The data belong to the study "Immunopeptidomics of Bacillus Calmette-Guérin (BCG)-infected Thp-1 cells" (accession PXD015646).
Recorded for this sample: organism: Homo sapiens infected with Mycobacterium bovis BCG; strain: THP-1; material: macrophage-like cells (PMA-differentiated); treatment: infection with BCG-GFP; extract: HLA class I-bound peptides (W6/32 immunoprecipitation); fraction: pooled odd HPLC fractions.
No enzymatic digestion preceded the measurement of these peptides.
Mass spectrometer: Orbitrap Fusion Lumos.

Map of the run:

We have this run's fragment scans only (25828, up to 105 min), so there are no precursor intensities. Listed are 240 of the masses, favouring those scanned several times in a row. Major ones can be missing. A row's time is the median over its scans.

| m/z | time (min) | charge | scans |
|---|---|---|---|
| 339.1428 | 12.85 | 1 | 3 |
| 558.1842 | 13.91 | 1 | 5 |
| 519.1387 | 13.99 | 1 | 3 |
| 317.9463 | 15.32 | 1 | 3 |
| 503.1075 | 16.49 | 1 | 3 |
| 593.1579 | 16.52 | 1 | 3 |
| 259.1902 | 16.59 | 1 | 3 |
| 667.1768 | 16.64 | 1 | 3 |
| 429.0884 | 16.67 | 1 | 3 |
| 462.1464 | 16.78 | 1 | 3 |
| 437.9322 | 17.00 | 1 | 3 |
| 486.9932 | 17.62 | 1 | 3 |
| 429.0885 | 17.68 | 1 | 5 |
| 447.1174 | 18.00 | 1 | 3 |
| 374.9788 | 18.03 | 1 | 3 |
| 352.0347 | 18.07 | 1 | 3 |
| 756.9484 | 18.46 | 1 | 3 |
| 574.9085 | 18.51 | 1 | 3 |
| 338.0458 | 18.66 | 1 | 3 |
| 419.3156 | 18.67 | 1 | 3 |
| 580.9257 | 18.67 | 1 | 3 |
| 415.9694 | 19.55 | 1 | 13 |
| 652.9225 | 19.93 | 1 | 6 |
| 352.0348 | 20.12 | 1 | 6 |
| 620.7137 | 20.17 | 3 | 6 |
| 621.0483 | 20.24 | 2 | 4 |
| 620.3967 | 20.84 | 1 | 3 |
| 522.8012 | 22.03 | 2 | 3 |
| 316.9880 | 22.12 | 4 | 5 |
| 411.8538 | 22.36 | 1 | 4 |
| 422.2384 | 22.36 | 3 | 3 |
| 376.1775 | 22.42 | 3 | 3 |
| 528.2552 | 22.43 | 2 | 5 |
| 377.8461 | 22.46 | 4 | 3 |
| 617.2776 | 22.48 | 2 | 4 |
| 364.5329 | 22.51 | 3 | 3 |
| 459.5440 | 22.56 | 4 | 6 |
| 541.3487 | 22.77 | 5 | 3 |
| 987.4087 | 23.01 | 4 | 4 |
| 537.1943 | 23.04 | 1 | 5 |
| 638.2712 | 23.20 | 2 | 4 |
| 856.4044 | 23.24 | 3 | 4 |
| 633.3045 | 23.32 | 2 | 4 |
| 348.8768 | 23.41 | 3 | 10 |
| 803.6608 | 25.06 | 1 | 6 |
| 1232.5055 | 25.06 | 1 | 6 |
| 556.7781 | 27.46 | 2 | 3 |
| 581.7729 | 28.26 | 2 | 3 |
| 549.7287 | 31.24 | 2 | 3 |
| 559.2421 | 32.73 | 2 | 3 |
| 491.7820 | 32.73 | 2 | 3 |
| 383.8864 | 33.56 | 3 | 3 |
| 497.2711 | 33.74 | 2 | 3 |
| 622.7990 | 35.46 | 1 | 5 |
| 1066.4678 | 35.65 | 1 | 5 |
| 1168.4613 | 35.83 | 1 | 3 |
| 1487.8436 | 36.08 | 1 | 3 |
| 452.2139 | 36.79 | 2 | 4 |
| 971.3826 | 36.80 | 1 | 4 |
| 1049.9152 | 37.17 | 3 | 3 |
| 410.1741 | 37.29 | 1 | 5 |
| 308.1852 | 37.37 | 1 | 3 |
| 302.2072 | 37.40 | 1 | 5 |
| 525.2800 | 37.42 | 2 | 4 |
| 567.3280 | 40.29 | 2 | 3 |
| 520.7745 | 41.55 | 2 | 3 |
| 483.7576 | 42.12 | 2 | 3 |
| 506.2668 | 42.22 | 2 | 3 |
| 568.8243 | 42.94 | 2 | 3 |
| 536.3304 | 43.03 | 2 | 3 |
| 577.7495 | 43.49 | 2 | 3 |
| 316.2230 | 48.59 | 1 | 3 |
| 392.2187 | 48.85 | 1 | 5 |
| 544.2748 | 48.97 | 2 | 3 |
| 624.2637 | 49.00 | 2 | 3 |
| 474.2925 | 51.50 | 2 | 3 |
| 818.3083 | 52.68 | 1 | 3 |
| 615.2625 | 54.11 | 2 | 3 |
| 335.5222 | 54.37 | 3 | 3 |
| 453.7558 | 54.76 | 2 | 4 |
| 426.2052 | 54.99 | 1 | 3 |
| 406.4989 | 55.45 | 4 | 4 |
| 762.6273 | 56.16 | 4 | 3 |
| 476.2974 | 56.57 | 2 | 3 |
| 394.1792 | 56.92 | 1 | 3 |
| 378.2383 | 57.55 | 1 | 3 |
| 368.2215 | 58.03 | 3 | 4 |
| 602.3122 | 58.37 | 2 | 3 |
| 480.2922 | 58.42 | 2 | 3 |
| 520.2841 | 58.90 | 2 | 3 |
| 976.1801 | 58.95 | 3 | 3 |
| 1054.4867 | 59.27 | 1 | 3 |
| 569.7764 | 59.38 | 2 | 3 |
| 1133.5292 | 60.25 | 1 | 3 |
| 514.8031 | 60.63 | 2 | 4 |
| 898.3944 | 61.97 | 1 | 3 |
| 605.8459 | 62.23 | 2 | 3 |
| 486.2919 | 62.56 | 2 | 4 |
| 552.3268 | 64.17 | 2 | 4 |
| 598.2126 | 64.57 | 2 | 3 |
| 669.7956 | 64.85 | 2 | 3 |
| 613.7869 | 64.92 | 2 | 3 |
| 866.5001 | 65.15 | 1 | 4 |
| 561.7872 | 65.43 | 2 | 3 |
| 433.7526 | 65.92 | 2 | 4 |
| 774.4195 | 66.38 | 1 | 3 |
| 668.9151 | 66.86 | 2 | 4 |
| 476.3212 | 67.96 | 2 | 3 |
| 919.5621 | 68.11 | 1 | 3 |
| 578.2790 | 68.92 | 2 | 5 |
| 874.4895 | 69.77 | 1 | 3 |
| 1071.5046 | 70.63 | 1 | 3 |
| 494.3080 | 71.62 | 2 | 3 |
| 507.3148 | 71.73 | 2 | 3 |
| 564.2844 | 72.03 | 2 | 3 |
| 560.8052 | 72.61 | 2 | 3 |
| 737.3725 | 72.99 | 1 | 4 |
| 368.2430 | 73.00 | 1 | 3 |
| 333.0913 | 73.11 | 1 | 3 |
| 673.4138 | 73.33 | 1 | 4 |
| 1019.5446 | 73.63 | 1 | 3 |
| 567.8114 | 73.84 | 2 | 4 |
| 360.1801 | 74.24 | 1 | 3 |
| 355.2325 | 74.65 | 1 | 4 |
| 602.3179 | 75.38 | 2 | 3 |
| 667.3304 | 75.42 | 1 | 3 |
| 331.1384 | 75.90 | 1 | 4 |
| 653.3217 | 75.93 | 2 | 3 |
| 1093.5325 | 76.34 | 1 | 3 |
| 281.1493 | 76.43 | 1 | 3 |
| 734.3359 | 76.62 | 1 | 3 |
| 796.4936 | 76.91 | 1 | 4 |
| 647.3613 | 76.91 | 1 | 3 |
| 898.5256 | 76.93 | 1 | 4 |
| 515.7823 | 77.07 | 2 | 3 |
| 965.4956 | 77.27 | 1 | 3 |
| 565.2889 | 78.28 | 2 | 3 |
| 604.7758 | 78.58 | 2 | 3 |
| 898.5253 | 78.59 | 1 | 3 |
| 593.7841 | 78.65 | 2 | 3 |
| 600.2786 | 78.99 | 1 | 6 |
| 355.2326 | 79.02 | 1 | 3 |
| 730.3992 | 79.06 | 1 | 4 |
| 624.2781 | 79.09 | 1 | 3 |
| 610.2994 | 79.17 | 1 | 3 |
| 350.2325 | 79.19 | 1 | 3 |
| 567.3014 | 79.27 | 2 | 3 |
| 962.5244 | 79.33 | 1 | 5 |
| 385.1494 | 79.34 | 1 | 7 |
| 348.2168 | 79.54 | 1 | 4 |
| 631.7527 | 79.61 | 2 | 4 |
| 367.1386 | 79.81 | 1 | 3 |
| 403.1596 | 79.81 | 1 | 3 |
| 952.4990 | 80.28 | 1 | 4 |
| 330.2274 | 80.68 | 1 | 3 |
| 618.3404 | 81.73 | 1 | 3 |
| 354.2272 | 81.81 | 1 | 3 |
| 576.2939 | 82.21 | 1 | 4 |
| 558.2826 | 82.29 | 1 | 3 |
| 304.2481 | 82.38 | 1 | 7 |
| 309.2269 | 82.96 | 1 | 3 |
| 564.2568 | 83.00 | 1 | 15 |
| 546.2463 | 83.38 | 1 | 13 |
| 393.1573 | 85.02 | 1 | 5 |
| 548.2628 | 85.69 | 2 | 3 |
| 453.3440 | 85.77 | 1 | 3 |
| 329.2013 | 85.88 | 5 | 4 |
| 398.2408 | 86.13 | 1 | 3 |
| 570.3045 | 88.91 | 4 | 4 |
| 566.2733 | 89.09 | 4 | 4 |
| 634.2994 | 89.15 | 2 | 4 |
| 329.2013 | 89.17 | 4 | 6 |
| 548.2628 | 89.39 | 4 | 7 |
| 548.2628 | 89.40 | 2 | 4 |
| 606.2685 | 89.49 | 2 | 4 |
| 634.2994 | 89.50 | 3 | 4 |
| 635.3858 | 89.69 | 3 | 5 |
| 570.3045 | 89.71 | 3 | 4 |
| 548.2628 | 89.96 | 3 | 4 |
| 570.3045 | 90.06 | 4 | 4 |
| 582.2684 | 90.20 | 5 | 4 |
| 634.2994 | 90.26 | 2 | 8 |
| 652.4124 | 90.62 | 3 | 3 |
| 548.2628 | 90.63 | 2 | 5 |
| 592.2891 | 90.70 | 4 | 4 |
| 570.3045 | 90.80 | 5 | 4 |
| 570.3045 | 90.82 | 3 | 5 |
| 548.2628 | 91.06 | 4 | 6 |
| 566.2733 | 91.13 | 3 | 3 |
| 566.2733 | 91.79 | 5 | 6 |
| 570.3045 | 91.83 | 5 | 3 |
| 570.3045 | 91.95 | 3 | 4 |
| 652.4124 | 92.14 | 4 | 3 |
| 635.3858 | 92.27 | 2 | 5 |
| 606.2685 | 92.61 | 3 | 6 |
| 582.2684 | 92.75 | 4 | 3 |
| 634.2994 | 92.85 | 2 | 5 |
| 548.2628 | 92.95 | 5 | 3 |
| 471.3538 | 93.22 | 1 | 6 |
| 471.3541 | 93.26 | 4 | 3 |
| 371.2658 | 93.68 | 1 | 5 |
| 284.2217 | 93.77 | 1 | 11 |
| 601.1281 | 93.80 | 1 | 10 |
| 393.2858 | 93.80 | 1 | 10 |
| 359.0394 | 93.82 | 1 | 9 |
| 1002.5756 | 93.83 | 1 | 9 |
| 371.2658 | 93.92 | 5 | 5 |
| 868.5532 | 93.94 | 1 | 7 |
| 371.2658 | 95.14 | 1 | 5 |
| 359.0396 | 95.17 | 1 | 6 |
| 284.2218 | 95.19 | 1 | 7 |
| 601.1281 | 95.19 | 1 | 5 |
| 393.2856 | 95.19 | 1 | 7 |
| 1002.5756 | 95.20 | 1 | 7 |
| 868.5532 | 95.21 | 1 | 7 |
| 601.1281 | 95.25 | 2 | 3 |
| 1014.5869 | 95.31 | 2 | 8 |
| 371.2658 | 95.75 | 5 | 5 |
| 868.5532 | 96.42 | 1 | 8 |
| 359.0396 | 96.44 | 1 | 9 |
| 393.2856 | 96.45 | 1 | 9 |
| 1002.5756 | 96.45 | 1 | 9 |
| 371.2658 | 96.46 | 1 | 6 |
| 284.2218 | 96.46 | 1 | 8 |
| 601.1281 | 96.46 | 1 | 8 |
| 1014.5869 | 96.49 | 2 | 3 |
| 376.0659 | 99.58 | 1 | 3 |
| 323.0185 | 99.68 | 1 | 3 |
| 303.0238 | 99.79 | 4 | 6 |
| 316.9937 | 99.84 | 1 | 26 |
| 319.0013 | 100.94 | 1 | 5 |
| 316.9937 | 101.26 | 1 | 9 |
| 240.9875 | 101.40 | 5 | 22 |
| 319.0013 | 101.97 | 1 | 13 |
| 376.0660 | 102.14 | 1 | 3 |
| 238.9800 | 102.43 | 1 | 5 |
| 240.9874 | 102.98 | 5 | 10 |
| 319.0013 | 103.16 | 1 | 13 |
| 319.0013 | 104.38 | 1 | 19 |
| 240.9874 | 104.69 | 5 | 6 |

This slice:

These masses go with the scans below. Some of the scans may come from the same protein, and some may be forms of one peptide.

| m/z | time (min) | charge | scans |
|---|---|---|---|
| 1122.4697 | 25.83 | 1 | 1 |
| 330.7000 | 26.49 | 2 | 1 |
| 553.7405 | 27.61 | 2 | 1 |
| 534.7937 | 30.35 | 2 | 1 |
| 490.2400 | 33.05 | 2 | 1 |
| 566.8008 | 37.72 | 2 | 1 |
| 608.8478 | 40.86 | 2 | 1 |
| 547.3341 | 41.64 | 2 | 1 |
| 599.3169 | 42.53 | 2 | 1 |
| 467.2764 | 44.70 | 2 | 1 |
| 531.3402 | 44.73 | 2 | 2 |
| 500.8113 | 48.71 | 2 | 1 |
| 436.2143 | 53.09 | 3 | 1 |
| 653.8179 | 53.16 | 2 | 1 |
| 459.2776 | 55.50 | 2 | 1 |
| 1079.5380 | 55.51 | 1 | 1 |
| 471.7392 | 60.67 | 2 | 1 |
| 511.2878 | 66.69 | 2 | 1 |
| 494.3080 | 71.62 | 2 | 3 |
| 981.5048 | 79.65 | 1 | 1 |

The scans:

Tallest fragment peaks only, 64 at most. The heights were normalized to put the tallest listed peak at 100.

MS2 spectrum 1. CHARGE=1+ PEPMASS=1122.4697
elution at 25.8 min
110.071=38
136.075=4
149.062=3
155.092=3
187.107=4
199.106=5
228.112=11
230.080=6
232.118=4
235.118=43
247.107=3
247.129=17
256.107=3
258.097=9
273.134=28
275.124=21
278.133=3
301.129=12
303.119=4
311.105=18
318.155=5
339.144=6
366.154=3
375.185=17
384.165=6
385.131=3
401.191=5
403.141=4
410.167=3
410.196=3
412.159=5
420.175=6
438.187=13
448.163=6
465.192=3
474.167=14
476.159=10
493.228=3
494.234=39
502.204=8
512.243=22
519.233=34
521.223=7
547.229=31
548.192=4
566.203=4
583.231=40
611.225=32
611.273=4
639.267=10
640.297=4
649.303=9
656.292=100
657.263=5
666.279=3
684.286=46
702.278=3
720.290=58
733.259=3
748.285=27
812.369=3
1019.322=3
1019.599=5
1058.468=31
Fragment matches: y3 +TSA = 278.133; y4 +P = 375.185; y5 +H = 512.243; y6 +H = 649.303; y7 +Y = 812.369; b2 +YM[Oxidation] = 311.105; b3 +Y = 474.167; b4 +H = 611.225; b5 +H = 748.285; y5-H2O = 494.234; b2-CH4SO = 247.107; b3-CH4SO = 410.167; b4-CH4SO = 547.229; b5-CH4SO = 684.286; a4 = 583.231; a5 = 720.290; parent-CH4SO = 1058.468; internal YHH = 438.187; internal M[Oxidation]YH = 448.163; imm. H = 110.071; imm. Y = 136.075
Peptide: YM[Oxidation]YHHPTSA
Reliability: 0.99

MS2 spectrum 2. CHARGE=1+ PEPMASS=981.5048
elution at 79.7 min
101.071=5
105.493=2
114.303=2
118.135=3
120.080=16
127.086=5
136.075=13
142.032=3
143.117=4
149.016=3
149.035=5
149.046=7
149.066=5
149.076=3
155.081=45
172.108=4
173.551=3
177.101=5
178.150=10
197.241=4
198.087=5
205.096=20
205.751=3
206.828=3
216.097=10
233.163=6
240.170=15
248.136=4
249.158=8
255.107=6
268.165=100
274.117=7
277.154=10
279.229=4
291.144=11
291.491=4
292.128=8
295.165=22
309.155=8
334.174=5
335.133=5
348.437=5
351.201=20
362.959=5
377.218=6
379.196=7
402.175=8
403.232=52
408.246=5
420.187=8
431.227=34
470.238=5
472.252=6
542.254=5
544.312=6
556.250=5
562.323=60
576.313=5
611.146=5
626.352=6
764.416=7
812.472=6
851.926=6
Fragment matches: y2 +YL = 295.165; y3 +L = 408.246; y5 +PG = 562.323; b2 +FG = 205.096; b3 +S = 292.128; b4 +Q = 420.187; y2-H2O = 277.154; b4-H2O = 402.175; b6-H2O = 556.250; a2 = 177.101; internal PGL = 268.165; internal GLY = 334.174; internal PGLY = 431.227; imm. Q = 101.071; imm. F = 120.080; imm. Y = 136.075
Peptide: FGSQPGLYL
Reliability: 0.98

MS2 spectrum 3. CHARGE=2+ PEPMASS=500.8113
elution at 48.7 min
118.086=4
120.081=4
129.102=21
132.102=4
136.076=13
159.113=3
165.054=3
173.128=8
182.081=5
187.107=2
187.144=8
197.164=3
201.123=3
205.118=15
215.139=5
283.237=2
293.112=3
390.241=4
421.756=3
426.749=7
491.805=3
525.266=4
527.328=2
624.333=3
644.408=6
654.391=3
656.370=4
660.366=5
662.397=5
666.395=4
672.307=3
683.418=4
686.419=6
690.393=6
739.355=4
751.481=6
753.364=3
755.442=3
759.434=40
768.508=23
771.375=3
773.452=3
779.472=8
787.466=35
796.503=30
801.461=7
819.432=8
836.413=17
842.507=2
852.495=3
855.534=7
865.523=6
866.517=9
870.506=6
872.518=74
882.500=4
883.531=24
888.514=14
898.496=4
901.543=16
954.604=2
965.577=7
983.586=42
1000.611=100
Fragment matches: y1 +V = 118.086; y2 +S = 205.118; y6 = 644.408; y7 +D = 759.434; y8 +L = 872.518; b6 = 683.418; b7 +L = 796.503; b8 +S = 883.531; y2-H2O = 187.107; b6-NH3 = 666.395; b7-NH3 = 779.472; b7-NH3++ = 390.241; b8-H2O = 865.523; a7 = 768.508; a8 = 855.534; parent-H2O++ = 491.805; parent = 1000.611
Peptide: KLDRLGLSV
Reliability: 0.99

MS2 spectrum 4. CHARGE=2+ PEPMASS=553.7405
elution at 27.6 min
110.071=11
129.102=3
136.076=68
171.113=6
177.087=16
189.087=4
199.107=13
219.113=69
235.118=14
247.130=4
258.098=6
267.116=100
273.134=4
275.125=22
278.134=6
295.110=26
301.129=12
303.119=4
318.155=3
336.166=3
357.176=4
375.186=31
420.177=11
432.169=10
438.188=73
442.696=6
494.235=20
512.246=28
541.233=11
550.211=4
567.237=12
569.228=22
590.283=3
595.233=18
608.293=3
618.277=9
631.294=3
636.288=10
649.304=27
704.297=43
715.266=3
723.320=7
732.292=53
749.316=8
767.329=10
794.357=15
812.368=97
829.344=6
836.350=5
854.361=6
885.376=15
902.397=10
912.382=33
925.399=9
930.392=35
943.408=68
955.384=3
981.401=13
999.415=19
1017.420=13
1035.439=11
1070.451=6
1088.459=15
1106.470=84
Against scan 1, this peptide measures about 16.00 Da lighter. Shared peaks include scan 1's y3, y4, y5, y6 and y7. Shifted by that mass: that scan's b2 to 295.110, b4 to 595.233, b5 to 732.292.
Fragment matches: y2 +SA = 177.087; y3 +T = 278.134; y4 +P = 375.186; y5 +H = 512.246; y6 +H = 649.304; y7 +Y = 812.368; y8 +M = 943.408; b2 +YM = 295.110; b4 +YH = 595.233; b5 +H = 732.292; b6 +P = 829.344; b7 +T = 930.392; b8 +S = 1017.420; y4-H2O = 357.176; y5-H2O = 494.235; y6-H2O = 631.294; y7-H2O = 794.357; y8-H2O = 925.399; b7-H2O = 912.382; b8-H2O = 999.415; a2 = 267.116; a4 = 567.237; a5 = 704.297; a7 = 902.397; parent = 1106.470; internal PT-CO = 171.113; internal TS = 189.087; internal PT = 199.107; internal HP = 235.118; internal HH-CO = 247.130; internal YH-CO = 273.134; internal HH = 275.125; internal YH = 301.129; internal HPT-H2O = 318.155; internal HPT = 336.166; internal MYH = 432.169; internal YHH = 438.188; internal MYHH = 569.228; imm. H = 110.071; imm. Y = 136.076
Peptide: YMYHHPTSA
Reliability: 0.99

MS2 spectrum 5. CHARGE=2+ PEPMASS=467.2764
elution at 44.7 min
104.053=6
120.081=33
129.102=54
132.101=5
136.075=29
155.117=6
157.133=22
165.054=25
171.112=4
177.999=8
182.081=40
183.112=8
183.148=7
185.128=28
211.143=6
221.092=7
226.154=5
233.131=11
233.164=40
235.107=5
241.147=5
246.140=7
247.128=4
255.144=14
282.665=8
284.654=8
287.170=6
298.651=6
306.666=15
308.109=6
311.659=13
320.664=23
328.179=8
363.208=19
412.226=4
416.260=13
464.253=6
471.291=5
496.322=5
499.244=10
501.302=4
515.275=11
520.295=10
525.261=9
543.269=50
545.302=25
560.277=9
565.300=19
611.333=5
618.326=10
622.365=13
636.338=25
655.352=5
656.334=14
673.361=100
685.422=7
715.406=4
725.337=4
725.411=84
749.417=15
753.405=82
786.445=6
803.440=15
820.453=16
Fragment matches: y1 +L = 132.101; y4 +GKM[Oxidation] = 464.253; y5 +T = 565.300; y6 +A = 636.338; y7 +I = 749.417; y8 +A = 820.453; b2 +IA = 185.128; y5-CH4SO = 501.302; y6-H2O = 618.326; y7-CH4SO = 685.422; a2 = 157.133; imm. M = 104.053
Peptide: IAIATGKM[Oxidation]L
Reliability: 0.99

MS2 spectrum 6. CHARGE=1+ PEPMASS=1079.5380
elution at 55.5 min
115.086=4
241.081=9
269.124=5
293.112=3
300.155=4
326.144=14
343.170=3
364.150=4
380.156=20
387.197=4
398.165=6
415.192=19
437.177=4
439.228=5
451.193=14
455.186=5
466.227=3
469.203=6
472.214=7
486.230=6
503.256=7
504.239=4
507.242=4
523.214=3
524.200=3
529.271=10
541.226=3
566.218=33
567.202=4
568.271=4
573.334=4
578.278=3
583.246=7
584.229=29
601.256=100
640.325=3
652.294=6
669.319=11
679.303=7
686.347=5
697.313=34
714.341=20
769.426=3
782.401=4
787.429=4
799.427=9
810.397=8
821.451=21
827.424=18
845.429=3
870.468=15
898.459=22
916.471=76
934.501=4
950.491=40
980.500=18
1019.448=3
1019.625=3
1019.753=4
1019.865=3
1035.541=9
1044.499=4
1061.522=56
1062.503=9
Fragment matches: y7 = 821.451; y8 +E = 950.491; b3 +EER = 415.192; b4 +A = 486.230; b5 +D = 601.256; b6 +L = 714.341; b7 +I = 827.424; b8 +A = 898.459; b4-NH3 = 469.203; b5-H2O = 583.246; b5-NH3 = 584.229; b6-NH3 = 697.313; b7-NH3 = 810.397; a3 = 387.197; a6 = 686.347; a7 = 799.427; a8 = 870.468; parent-H2O = 1061.522; parent-NH3 = 1062.503; internal ADL = 300.155; internal RAD = 343.170; internal ERAD = 472.214
Peptide: EERADLIAY
Reliability: 0.99

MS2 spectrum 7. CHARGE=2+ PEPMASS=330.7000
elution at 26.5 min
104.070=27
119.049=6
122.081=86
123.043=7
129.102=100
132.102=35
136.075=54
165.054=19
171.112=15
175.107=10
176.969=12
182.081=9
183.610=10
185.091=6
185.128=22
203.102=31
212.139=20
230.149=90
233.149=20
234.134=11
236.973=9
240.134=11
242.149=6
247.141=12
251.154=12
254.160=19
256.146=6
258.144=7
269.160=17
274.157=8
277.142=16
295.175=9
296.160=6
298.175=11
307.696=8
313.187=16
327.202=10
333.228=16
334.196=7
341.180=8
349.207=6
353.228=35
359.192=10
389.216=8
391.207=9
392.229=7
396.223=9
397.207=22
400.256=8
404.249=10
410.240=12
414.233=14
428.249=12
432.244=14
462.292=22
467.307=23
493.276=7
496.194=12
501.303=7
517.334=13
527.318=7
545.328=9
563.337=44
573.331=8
Fragment matches: -
Peptide: no reliable match

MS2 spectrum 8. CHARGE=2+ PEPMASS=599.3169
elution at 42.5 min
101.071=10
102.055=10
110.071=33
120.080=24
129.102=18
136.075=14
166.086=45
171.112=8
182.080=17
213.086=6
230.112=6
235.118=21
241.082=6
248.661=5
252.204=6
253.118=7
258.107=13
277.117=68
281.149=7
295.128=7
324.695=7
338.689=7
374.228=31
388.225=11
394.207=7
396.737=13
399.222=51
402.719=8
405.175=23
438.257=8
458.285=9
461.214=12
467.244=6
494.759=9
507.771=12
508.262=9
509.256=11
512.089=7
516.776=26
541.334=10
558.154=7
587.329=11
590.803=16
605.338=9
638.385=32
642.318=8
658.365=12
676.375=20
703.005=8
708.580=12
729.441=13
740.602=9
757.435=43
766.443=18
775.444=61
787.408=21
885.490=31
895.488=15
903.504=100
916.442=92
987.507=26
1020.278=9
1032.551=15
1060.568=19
Fragment matches: y1 +F = 166.086; y2 +E = 295.128; y9 = 1060.568; b2 +HP = 235.118; b5 +KIE = 605.338; b6 +A = 676.375; b6++ = 338.689; b7 +V = 775.444; b7++ = 388.225; b8 +Q = 903.504; b9 +E = 1032.551; b9++ = 516.776; y2-H2O = 277.117; y3-H2O = 405.175; b4-H2O = 458.285; b5-H2O = 587.329; b6-H2O = 658.365; b7-H2O = 757.435; b8-H2O = 885.490; b9-H2O++ = 507.771; b9-NH3++ = 508.262; parent-NH3++ = 590.803; internal AV = 171.112; internal QE-CO = 230.112; internal QE = 258.107; internal PKIEAV = 638.385; imm. Q = 101.071; imm. E = 102.055; imm. H = 110.071; imm. F = 120.080
Peptide: HPKIEAVQEF
Reliability: 0.99

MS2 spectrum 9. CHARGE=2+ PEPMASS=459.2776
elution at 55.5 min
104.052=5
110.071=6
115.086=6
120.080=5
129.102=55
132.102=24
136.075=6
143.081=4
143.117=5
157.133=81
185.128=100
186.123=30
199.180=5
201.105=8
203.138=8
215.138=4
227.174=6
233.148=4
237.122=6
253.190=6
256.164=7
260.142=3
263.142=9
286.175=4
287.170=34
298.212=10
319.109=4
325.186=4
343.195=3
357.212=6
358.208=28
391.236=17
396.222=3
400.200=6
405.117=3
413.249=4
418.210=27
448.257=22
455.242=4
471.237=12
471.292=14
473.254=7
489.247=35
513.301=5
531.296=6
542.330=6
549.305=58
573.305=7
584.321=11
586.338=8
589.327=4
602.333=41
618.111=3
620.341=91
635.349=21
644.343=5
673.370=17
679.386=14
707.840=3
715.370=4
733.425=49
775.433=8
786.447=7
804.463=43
Relative to scan 5, this peptide measures about 16.00 Da lighter. Shared peaks include that scan's b2 and y1. Moved by the same mass: scan 5's y4 to 448.257, y5 to 549.305, y6 to 620.341, y7 to 733.425, y8 to 804.463.
Fragment matches: y1 +L = 132.102; y2 +M = 263.142; y3 +K = 391.236; y4 +G = 448.257; y5 +T = 549.305; y6 +A = 620.341; y7 +I = 733.425; y8 +A = 804.463; b2 +IA = 185.128; b3 +I = 298.212; b8 = 786.447; y5-H2O = 531.296; y6-H2O = 602.333; y7-H2O++ = 358.208; a2 = 157.133; internal GK = 186.123; internal AIA = 256.164; internal KM = 260.142; internal IAT = 286.175; internal TGK = 287.170; internal IATG = 343.195; internal AIAT = 357.212; internal TGKM = 418.210; imm. M = 104.052
Peptide: IAIATGKML
Reliability: 0.99

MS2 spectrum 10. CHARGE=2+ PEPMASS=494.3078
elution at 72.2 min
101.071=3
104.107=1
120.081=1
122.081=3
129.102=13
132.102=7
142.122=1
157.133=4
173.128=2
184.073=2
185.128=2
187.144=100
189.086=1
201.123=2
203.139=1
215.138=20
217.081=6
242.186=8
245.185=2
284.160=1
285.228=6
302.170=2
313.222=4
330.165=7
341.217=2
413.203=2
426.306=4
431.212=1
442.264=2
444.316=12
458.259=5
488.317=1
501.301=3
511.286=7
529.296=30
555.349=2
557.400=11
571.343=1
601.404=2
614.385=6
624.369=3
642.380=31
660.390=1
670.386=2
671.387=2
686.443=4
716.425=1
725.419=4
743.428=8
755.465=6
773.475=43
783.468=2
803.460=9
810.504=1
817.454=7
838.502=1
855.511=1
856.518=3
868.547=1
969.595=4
Fragment matches: y1 +L = 132.102; y2 +L = 245.185; y4 +KA = 444.316; y5 +I = 557.400; y6 +E = 686.443; y7 +S = 773.475; b2 +TL = 215.138; b3 +S = 302.170; b4 +E = 431.212; b7 +IKA = 743.428; b8 +L = 856.518; y4-H2O = 426.306; y7-H2O = 755.465; y8-H2O = 868.547; b3-H2O = 284.160; b4-H2O = 413.203; b7-H2O = 725.419; b8-H2O = 838.502; a2 = 187.144; internal AL-CO = 157.133; internal LS-CO = 173.128; internal AL = 185.128; internal SE-CO = 189.086; internal LS = 201.123; internal SE = 217.081; internal IK = 242.186; internal IKA = 313.222; internal LSE = 330.165; internal EIKA = 442.264; internal SEIK = 458.259
Peptide: TLSEIKALL
Reliability: 0.99

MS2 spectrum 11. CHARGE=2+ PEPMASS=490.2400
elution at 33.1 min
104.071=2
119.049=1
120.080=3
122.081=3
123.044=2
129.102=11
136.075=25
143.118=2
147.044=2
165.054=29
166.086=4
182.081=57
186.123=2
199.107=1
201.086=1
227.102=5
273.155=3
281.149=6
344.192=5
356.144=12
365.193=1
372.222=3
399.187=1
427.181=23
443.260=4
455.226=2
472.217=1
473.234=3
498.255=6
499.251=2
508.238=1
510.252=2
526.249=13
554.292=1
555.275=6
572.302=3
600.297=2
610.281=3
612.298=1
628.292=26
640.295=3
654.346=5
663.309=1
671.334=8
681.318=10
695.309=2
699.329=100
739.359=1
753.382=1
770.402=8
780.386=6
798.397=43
Fragment matches: y1 +Y = 182.081; y2 +V = 281.149; b2 +TP = 199.107; b7 = 628.292; b8 +A = 699.329; b9 +V = 798.397; b7-H2O = 610.281; b8-H2O = 681.318; b9-H2O = 780.386; a7 = 600.297; a8 = 671.334; a9 = 770.402; imm. Y = 136.075
Peptide: TPTSGPSAVY
Reliability: 0.90
Lower-ranked matches: PSLNSEAVY [0.05]

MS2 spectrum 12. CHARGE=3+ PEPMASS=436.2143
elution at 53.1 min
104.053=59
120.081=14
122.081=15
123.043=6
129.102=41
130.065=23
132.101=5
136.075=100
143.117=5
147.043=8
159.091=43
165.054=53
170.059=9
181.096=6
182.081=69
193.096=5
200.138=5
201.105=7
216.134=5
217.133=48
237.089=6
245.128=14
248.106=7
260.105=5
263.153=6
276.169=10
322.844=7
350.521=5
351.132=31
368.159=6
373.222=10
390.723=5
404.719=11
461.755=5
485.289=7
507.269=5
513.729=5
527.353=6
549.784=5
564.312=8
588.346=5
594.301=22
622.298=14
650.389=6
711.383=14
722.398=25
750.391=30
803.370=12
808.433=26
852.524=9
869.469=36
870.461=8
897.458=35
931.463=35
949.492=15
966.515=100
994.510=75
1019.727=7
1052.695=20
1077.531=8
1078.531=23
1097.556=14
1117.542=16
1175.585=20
Fragment matches: y1 +Y = 182.081; y2 +W = 368.159; y6 = 803.370; y7 +K = 931.463; y8 +F = 1078.531; y9 +P = 1175.585; a2 = 201.105; internal PFK = 373.222; internal PFKSK = 588.346; imm. M = 104.053; imm. F = 120.081; imm. Y = 136.075; imm. W = 159.091
Peptide: MPFKSKGYWY
Reliability: 0.99

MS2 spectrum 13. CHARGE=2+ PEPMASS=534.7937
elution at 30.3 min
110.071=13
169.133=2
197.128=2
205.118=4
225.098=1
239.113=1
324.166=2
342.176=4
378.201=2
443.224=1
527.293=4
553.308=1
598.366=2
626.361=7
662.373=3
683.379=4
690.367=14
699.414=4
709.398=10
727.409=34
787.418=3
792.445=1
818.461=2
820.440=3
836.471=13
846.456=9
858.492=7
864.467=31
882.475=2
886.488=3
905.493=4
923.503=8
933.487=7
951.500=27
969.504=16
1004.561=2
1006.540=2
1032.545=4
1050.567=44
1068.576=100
Fragment matches: y2 +SV = 205.118; y3 +H = 342.176; y4 +T = 443.224; b4 = 527.293; b5 +V = 626.361; b6 +T = 727.409; b7 +H = 864.467; b8 +S = 951.500; y3-H2O = 324.166; b6-H2O = 709.398; b7-H2O = 846.456; b8-H2O = 933.487; a5 = 598.366; a6 = 699.414; a7 = 836.471; a8 = 923.503; parent = 1068.576; imm. H = 110.071
Peptide: RLQEVTHSV
Reliability: 0.99

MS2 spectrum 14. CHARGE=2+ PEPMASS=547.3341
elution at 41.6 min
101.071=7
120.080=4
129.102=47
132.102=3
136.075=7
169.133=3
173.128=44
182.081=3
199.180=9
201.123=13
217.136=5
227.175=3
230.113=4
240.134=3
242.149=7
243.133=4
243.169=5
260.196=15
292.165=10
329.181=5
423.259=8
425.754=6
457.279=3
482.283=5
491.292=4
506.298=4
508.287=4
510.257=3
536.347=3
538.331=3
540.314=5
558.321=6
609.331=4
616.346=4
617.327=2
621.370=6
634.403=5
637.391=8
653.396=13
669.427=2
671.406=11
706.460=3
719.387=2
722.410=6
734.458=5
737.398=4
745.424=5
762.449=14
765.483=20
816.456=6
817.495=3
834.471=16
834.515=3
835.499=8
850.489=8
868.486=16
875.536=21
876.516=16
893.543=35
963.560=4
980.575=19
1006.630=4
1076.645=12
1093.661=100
Fragment matches: y1 +L = 132.102; y2 +K = 260.196; y3 +Y = 423.259; y4 +I = 536.347; y5 +T = 637.391; y6 +K = 765.483; y7 +Q = 893.543; y8 +L = 1006.630; b2 +SL = 201.123; b3 +Q = 329.181; b4 +K = 457.279; b5 +T = 558.321; b6 +I = 671.406; b7 +Y = 834.471; y2-NH3 = 243.169; y7-H2O = 875.536; y7-NH3 = 876.516; b5-H2O = 540.314; b6-H2O = 653.396; b7-H2O = 816.456; a2 = 173.128; parent-H2O++ = 538.331; parent = 1093.661; internal LQ = 242.149; internal YK = 292.165; internal KTIY = 506.298; imm. Q = 101.071; imm. Y = 136.075
Peptide: SLQKTIYKL
Reliability: 0.99

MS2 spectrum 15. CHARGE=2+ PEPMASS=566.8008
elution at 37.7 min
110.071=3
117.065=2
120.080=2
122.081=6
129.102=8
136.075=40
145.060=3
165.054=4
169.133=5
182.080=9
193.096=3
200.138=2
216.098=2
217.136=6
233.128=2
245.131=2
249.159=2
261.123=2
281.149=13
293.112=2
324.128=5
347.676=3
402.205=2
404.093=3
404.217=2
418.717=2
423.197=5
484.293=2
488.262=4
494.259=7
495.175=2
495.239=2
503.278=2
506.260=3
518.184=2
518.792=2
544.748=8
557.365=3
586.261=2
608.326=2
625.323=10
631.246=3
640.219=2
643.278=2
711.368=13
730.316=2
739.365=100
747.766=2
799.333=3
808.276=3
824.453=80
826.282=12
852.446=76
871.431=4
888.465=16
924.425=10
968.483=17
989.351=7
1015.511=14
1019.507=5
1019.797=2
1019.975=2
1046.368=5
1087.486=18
Fragment matches: y2 +YV = 281.149; y7 = 888.465; y8 +M = 1019.507; b2 +LM = 245.131; b4 +SR = 488.262; b5 +H = 625.323; b6 +N = 739.365; b7 +I = 852.446; b8 +Y = 1015.511; y7-NH3 = 871.431; a2 = 217.136; a6 = 711.368; a7 = 824.453; internal SRHN = 495.239; imm. H = 110.071; imm. Y = 136.075
Peptide: LMSRHNIYV
Reliability: 0.99

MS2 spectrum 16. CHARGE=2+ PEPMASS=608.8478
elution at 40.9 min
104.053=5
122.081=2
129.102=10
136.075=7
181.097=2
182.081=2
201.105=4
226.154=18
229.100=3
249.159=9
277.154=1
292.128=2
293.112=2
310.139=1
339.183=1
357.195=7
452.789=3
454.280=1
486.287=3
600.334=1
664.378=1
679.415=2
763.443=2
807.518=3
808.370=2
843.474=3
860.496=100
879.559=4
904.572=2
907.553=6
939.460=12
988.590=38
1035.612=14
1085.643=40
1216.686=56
Fragment matches: y1 +Y = 182.081; y2 +Q = 310.139; y5 +RVV = 664.378; y6 +V = 763.443; y7 +P = 860.496; y8 +K = 988.590; y9 +P = 1085.643; b2 +MP = 229.100; b3 +K = 357.195; b8 = 907.553; b8++ = 454.280; b9 +Q = 1035.612; y2-H2O = 292.128; y2-NH3 = 293.112; y7-NH3 = 843.474; y8-NH3++ = 486.287; b3-H2O = 339.183; a2 = 201.105; a8 = 879.559; parent-NH3++ = 600.334; parent = 1216.686; internal PK = 226.154; imm. M = 104.053; imm. Y = 136.075
Peptide: MPKPVRVVQY
Reliability: 0.99

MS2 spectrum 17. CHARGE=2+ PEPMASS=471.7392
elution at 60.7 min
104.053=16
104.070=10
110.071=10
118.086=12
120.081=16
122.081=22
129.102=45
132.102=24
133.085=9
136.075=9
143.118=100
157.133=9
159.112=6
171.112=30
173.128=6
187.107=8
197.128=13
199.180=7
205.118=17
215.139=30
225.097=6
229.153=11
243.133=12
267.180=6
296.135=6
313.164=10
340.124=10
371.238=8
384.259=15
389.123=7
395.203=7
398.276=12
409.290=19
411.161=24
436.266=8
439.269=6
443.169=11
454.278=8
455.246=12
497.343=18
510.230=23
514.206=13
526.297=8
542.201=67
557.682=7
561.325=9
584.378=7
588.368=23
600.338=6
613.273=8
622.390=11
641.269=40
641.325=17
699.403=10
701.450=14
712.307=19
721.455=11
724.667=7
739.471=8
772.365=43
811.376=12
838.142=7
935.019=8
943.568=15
Fragment matches: y1 +L = 132.102; y4 +HAV = 439.269; y5 +S = 526.297; y6 +D = 641.325; y7 +M = 772.365; b2 +GL = 171.112; b6 = 641.269; b7 +A = 712.307; b8 +V = 811.376; a2 = 143.118; a6 = 613.273; internal SHA = 296.135; internal DSH = 340.124; internal SHAV = 395.203; internal DSHA = 411.161; imm. M = 104.053; imm. H = 110.071
Peptide: GLMDSHAVL
Reliability: 0.99

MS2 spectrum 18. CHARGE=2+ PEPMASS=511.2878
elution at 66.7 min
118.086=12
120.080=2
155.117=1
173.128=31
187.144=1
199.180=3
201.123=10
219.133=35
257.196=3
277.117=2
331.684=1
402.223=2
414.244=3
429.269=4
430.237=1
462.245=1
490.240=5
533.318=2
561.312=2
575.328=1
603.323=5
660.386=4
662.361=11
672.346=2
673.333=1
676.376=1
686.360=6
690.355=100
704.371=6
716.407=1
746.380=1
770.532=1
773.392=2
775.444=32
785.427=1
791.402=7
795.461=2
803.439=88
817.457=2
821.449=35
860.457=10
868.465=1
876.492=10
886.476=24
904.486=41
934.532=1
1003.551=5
Fragment matches: y1 +V = 118.086; y2 +T = 219.133; y7 = 821.449; y8 +L = 934.532; b2 +SL = 201.123; b4 +GR = 414.244; b5 +F = 561.312; b6 +E = 690.355; b7 +I = 803.439; b7++ = 402.223; b8 +T = 904.486; b6-H2O = 672.346; b6-NH3 = 673.333; b7-H2O = 785.427; b8-H2O = 886.476; a2 = 173.128; a5 = 533.318; a6 = 662.361; a7 = 775.444; a8 = 876.492; internal FE = 277.117; internal GRFE = 490.240; imm. F = 120.080
Peptide: SLGRFEITV
Reliability: 0.99

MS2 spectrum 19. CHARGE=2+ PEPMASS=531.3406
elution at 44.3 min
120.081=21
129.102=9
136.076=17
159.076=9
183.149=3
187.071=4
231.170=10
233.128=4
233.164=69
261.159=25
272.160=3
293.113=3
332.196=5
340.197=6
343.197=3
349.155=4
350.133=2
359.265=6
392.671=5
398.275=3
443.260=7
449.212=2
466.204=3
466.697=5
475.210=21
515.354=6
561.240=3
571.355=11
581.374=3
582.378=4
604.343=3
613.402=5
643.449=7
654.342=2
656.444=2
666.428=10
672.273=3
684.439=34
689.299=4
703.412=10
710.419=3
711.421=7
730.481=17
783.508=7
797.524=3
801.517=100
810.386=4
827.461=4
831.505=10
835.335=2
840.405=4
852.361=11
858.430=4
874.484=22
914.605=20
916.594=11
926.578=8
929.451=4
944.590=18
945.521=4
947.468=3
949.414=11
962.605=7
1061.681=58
Fragment matches: y2 +LV = 231.170; y3 +K = 359.265; y5 +GV = 515.354; y6 +K = 643.449; y7 +S = 730.481; y8 +A = 801.517; y9 +I = 914.605; b2 +FI = 261.159; b3 +A = 332.196; b6 +SKG = 604.343; b7 +V = 703.412; b8 +K = 831.505; b9 +L = 944.590; y8-H2O = 783.508; b9-H2O = 926.578; a2 = 233.164; a9 = 916.594; internal AS = 159.076; internal IAS = 272.160; internal GVKL = 398.275; imm. F = 120.081
Peptide: FIASKGVKLV
Reliability: 0.99
Likely co-fragmented peptide: LPYQGHNSF [z=2] - y5 = 561.240; y6 = 689.299; b7 = 810.386; y7 = 852.361; y8 = 949.414

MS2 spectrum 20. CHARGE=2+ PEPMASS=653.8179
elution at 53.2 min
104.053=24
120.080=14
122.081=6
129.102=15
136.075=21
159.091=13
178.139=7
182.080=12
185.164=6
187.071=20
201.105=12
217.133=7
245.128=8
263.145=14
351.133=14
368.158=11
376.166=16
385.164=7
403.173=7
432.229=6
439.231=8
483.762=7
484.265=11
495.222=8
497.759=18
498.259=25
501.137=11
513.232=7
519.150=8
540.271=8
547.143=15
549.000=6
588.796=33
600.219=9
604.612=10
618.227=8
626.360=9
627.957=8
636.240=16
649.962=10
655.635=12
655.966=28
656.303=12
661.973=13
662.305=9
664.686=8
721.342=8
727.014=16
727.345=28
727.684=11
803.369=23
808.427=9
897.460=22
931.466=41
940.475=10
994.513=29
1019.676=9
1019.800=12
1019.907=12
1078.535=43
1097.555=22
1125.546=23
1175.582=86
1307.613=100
The same neutral mass as scan 12, at another charge and at about the same time. Shared peaks include scan 12's y1, y2, y6, y7, y8 and y9.
Fragment matches: y1 +Y = 182.080; y2 +W = 368.158; y6 = 803.369; y7 +K = 931.466; y8 +F = 1078.535; y9 +P = 1175.582; b3 +MPF = 376.166; b9 = 1125.546; a2 = 201.105; a9 = 1097.555; imm. M = 104.053; imm. F = 120.080; imm. Y = 136.075; imm. W = 159.091
Peptide: MPFKSKGYWY
Reliability: 0.99

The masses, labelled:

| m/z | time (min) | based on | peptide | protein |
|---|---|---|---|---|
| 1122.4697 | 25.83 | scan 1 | YM[Oxidation]YHHPTSA | PLXDC2 |
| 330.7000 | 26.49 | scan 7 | unknown | - |
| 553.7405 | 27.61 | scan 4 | YMYHHPTSA | PLXDC2 |
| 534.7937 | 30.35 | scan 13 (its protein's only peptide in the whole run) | RLQEVTHSV | ITGB7 (rests on one peptide) |
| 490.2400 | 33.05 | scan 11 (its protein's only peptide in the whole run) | TPTSGPSAVY | mce1F (rests on one peptide) |
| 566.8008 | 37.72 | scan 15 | LMSRHNIYV | ALAS1 |
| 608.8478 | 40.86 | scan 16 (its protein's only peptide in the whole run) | MPKPVRVVQY | ACTR10 (rests on one peptide) |
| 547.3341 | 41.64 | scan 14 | SLQKTIYKL | ROCK1 |
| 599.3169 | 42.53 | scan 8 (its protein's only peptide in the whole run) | HPKIEAVQEF | DENND10 (or a close relative) (rests on one peptide) |
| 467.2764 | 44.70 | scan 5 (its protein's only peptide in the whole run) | IAIATGKM[Oxidation]L | CTSH (rests on one peptide) |
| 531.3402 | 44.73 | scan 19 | FIASKGVKLV | ACTN1 (or a close relative) |
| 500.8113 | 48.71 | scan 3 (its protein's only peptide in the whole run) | KLDRLGLSV | PARVG (rests on one peptide) |
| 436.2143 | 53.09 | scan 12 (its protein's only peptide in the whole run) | MPFKSKGYWY | RNFT1 (rests on one peptide) |
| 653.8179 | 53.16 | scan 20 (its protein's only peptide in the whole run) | MPFKSKGYWY | RNFT1 (rests on one peptide) |
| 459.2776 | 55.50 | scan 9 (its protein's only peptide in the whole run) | IAIATGKML | CTSH (rests on one peptide) |
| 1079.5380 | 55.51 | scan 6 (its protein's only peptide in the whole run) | EERADLIAY | CYCS (rests on one peptide) |
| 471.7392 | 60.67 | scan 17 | GLMDSHAVL | HSPG2 |
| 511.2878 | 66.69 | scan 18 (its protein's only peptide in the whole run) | SLGRFEITV | AP3M2 (rests on one peptide) |
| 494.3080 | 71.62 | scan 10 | TLSEIKALL | ACTN1 |
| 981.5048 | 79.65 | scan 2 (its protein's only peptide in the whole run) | FGSQPGLYL | ZNF281 (rests on one peptide) |

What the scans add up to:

- Scans 10 and 19: 2 peptides of Alpha-actinin-1 (ACTN1, P12814, Homo sapiens). These scans cover residues 99-108 and 426-434 of its 892 residues. 1 of the peptides could also come from a close relative.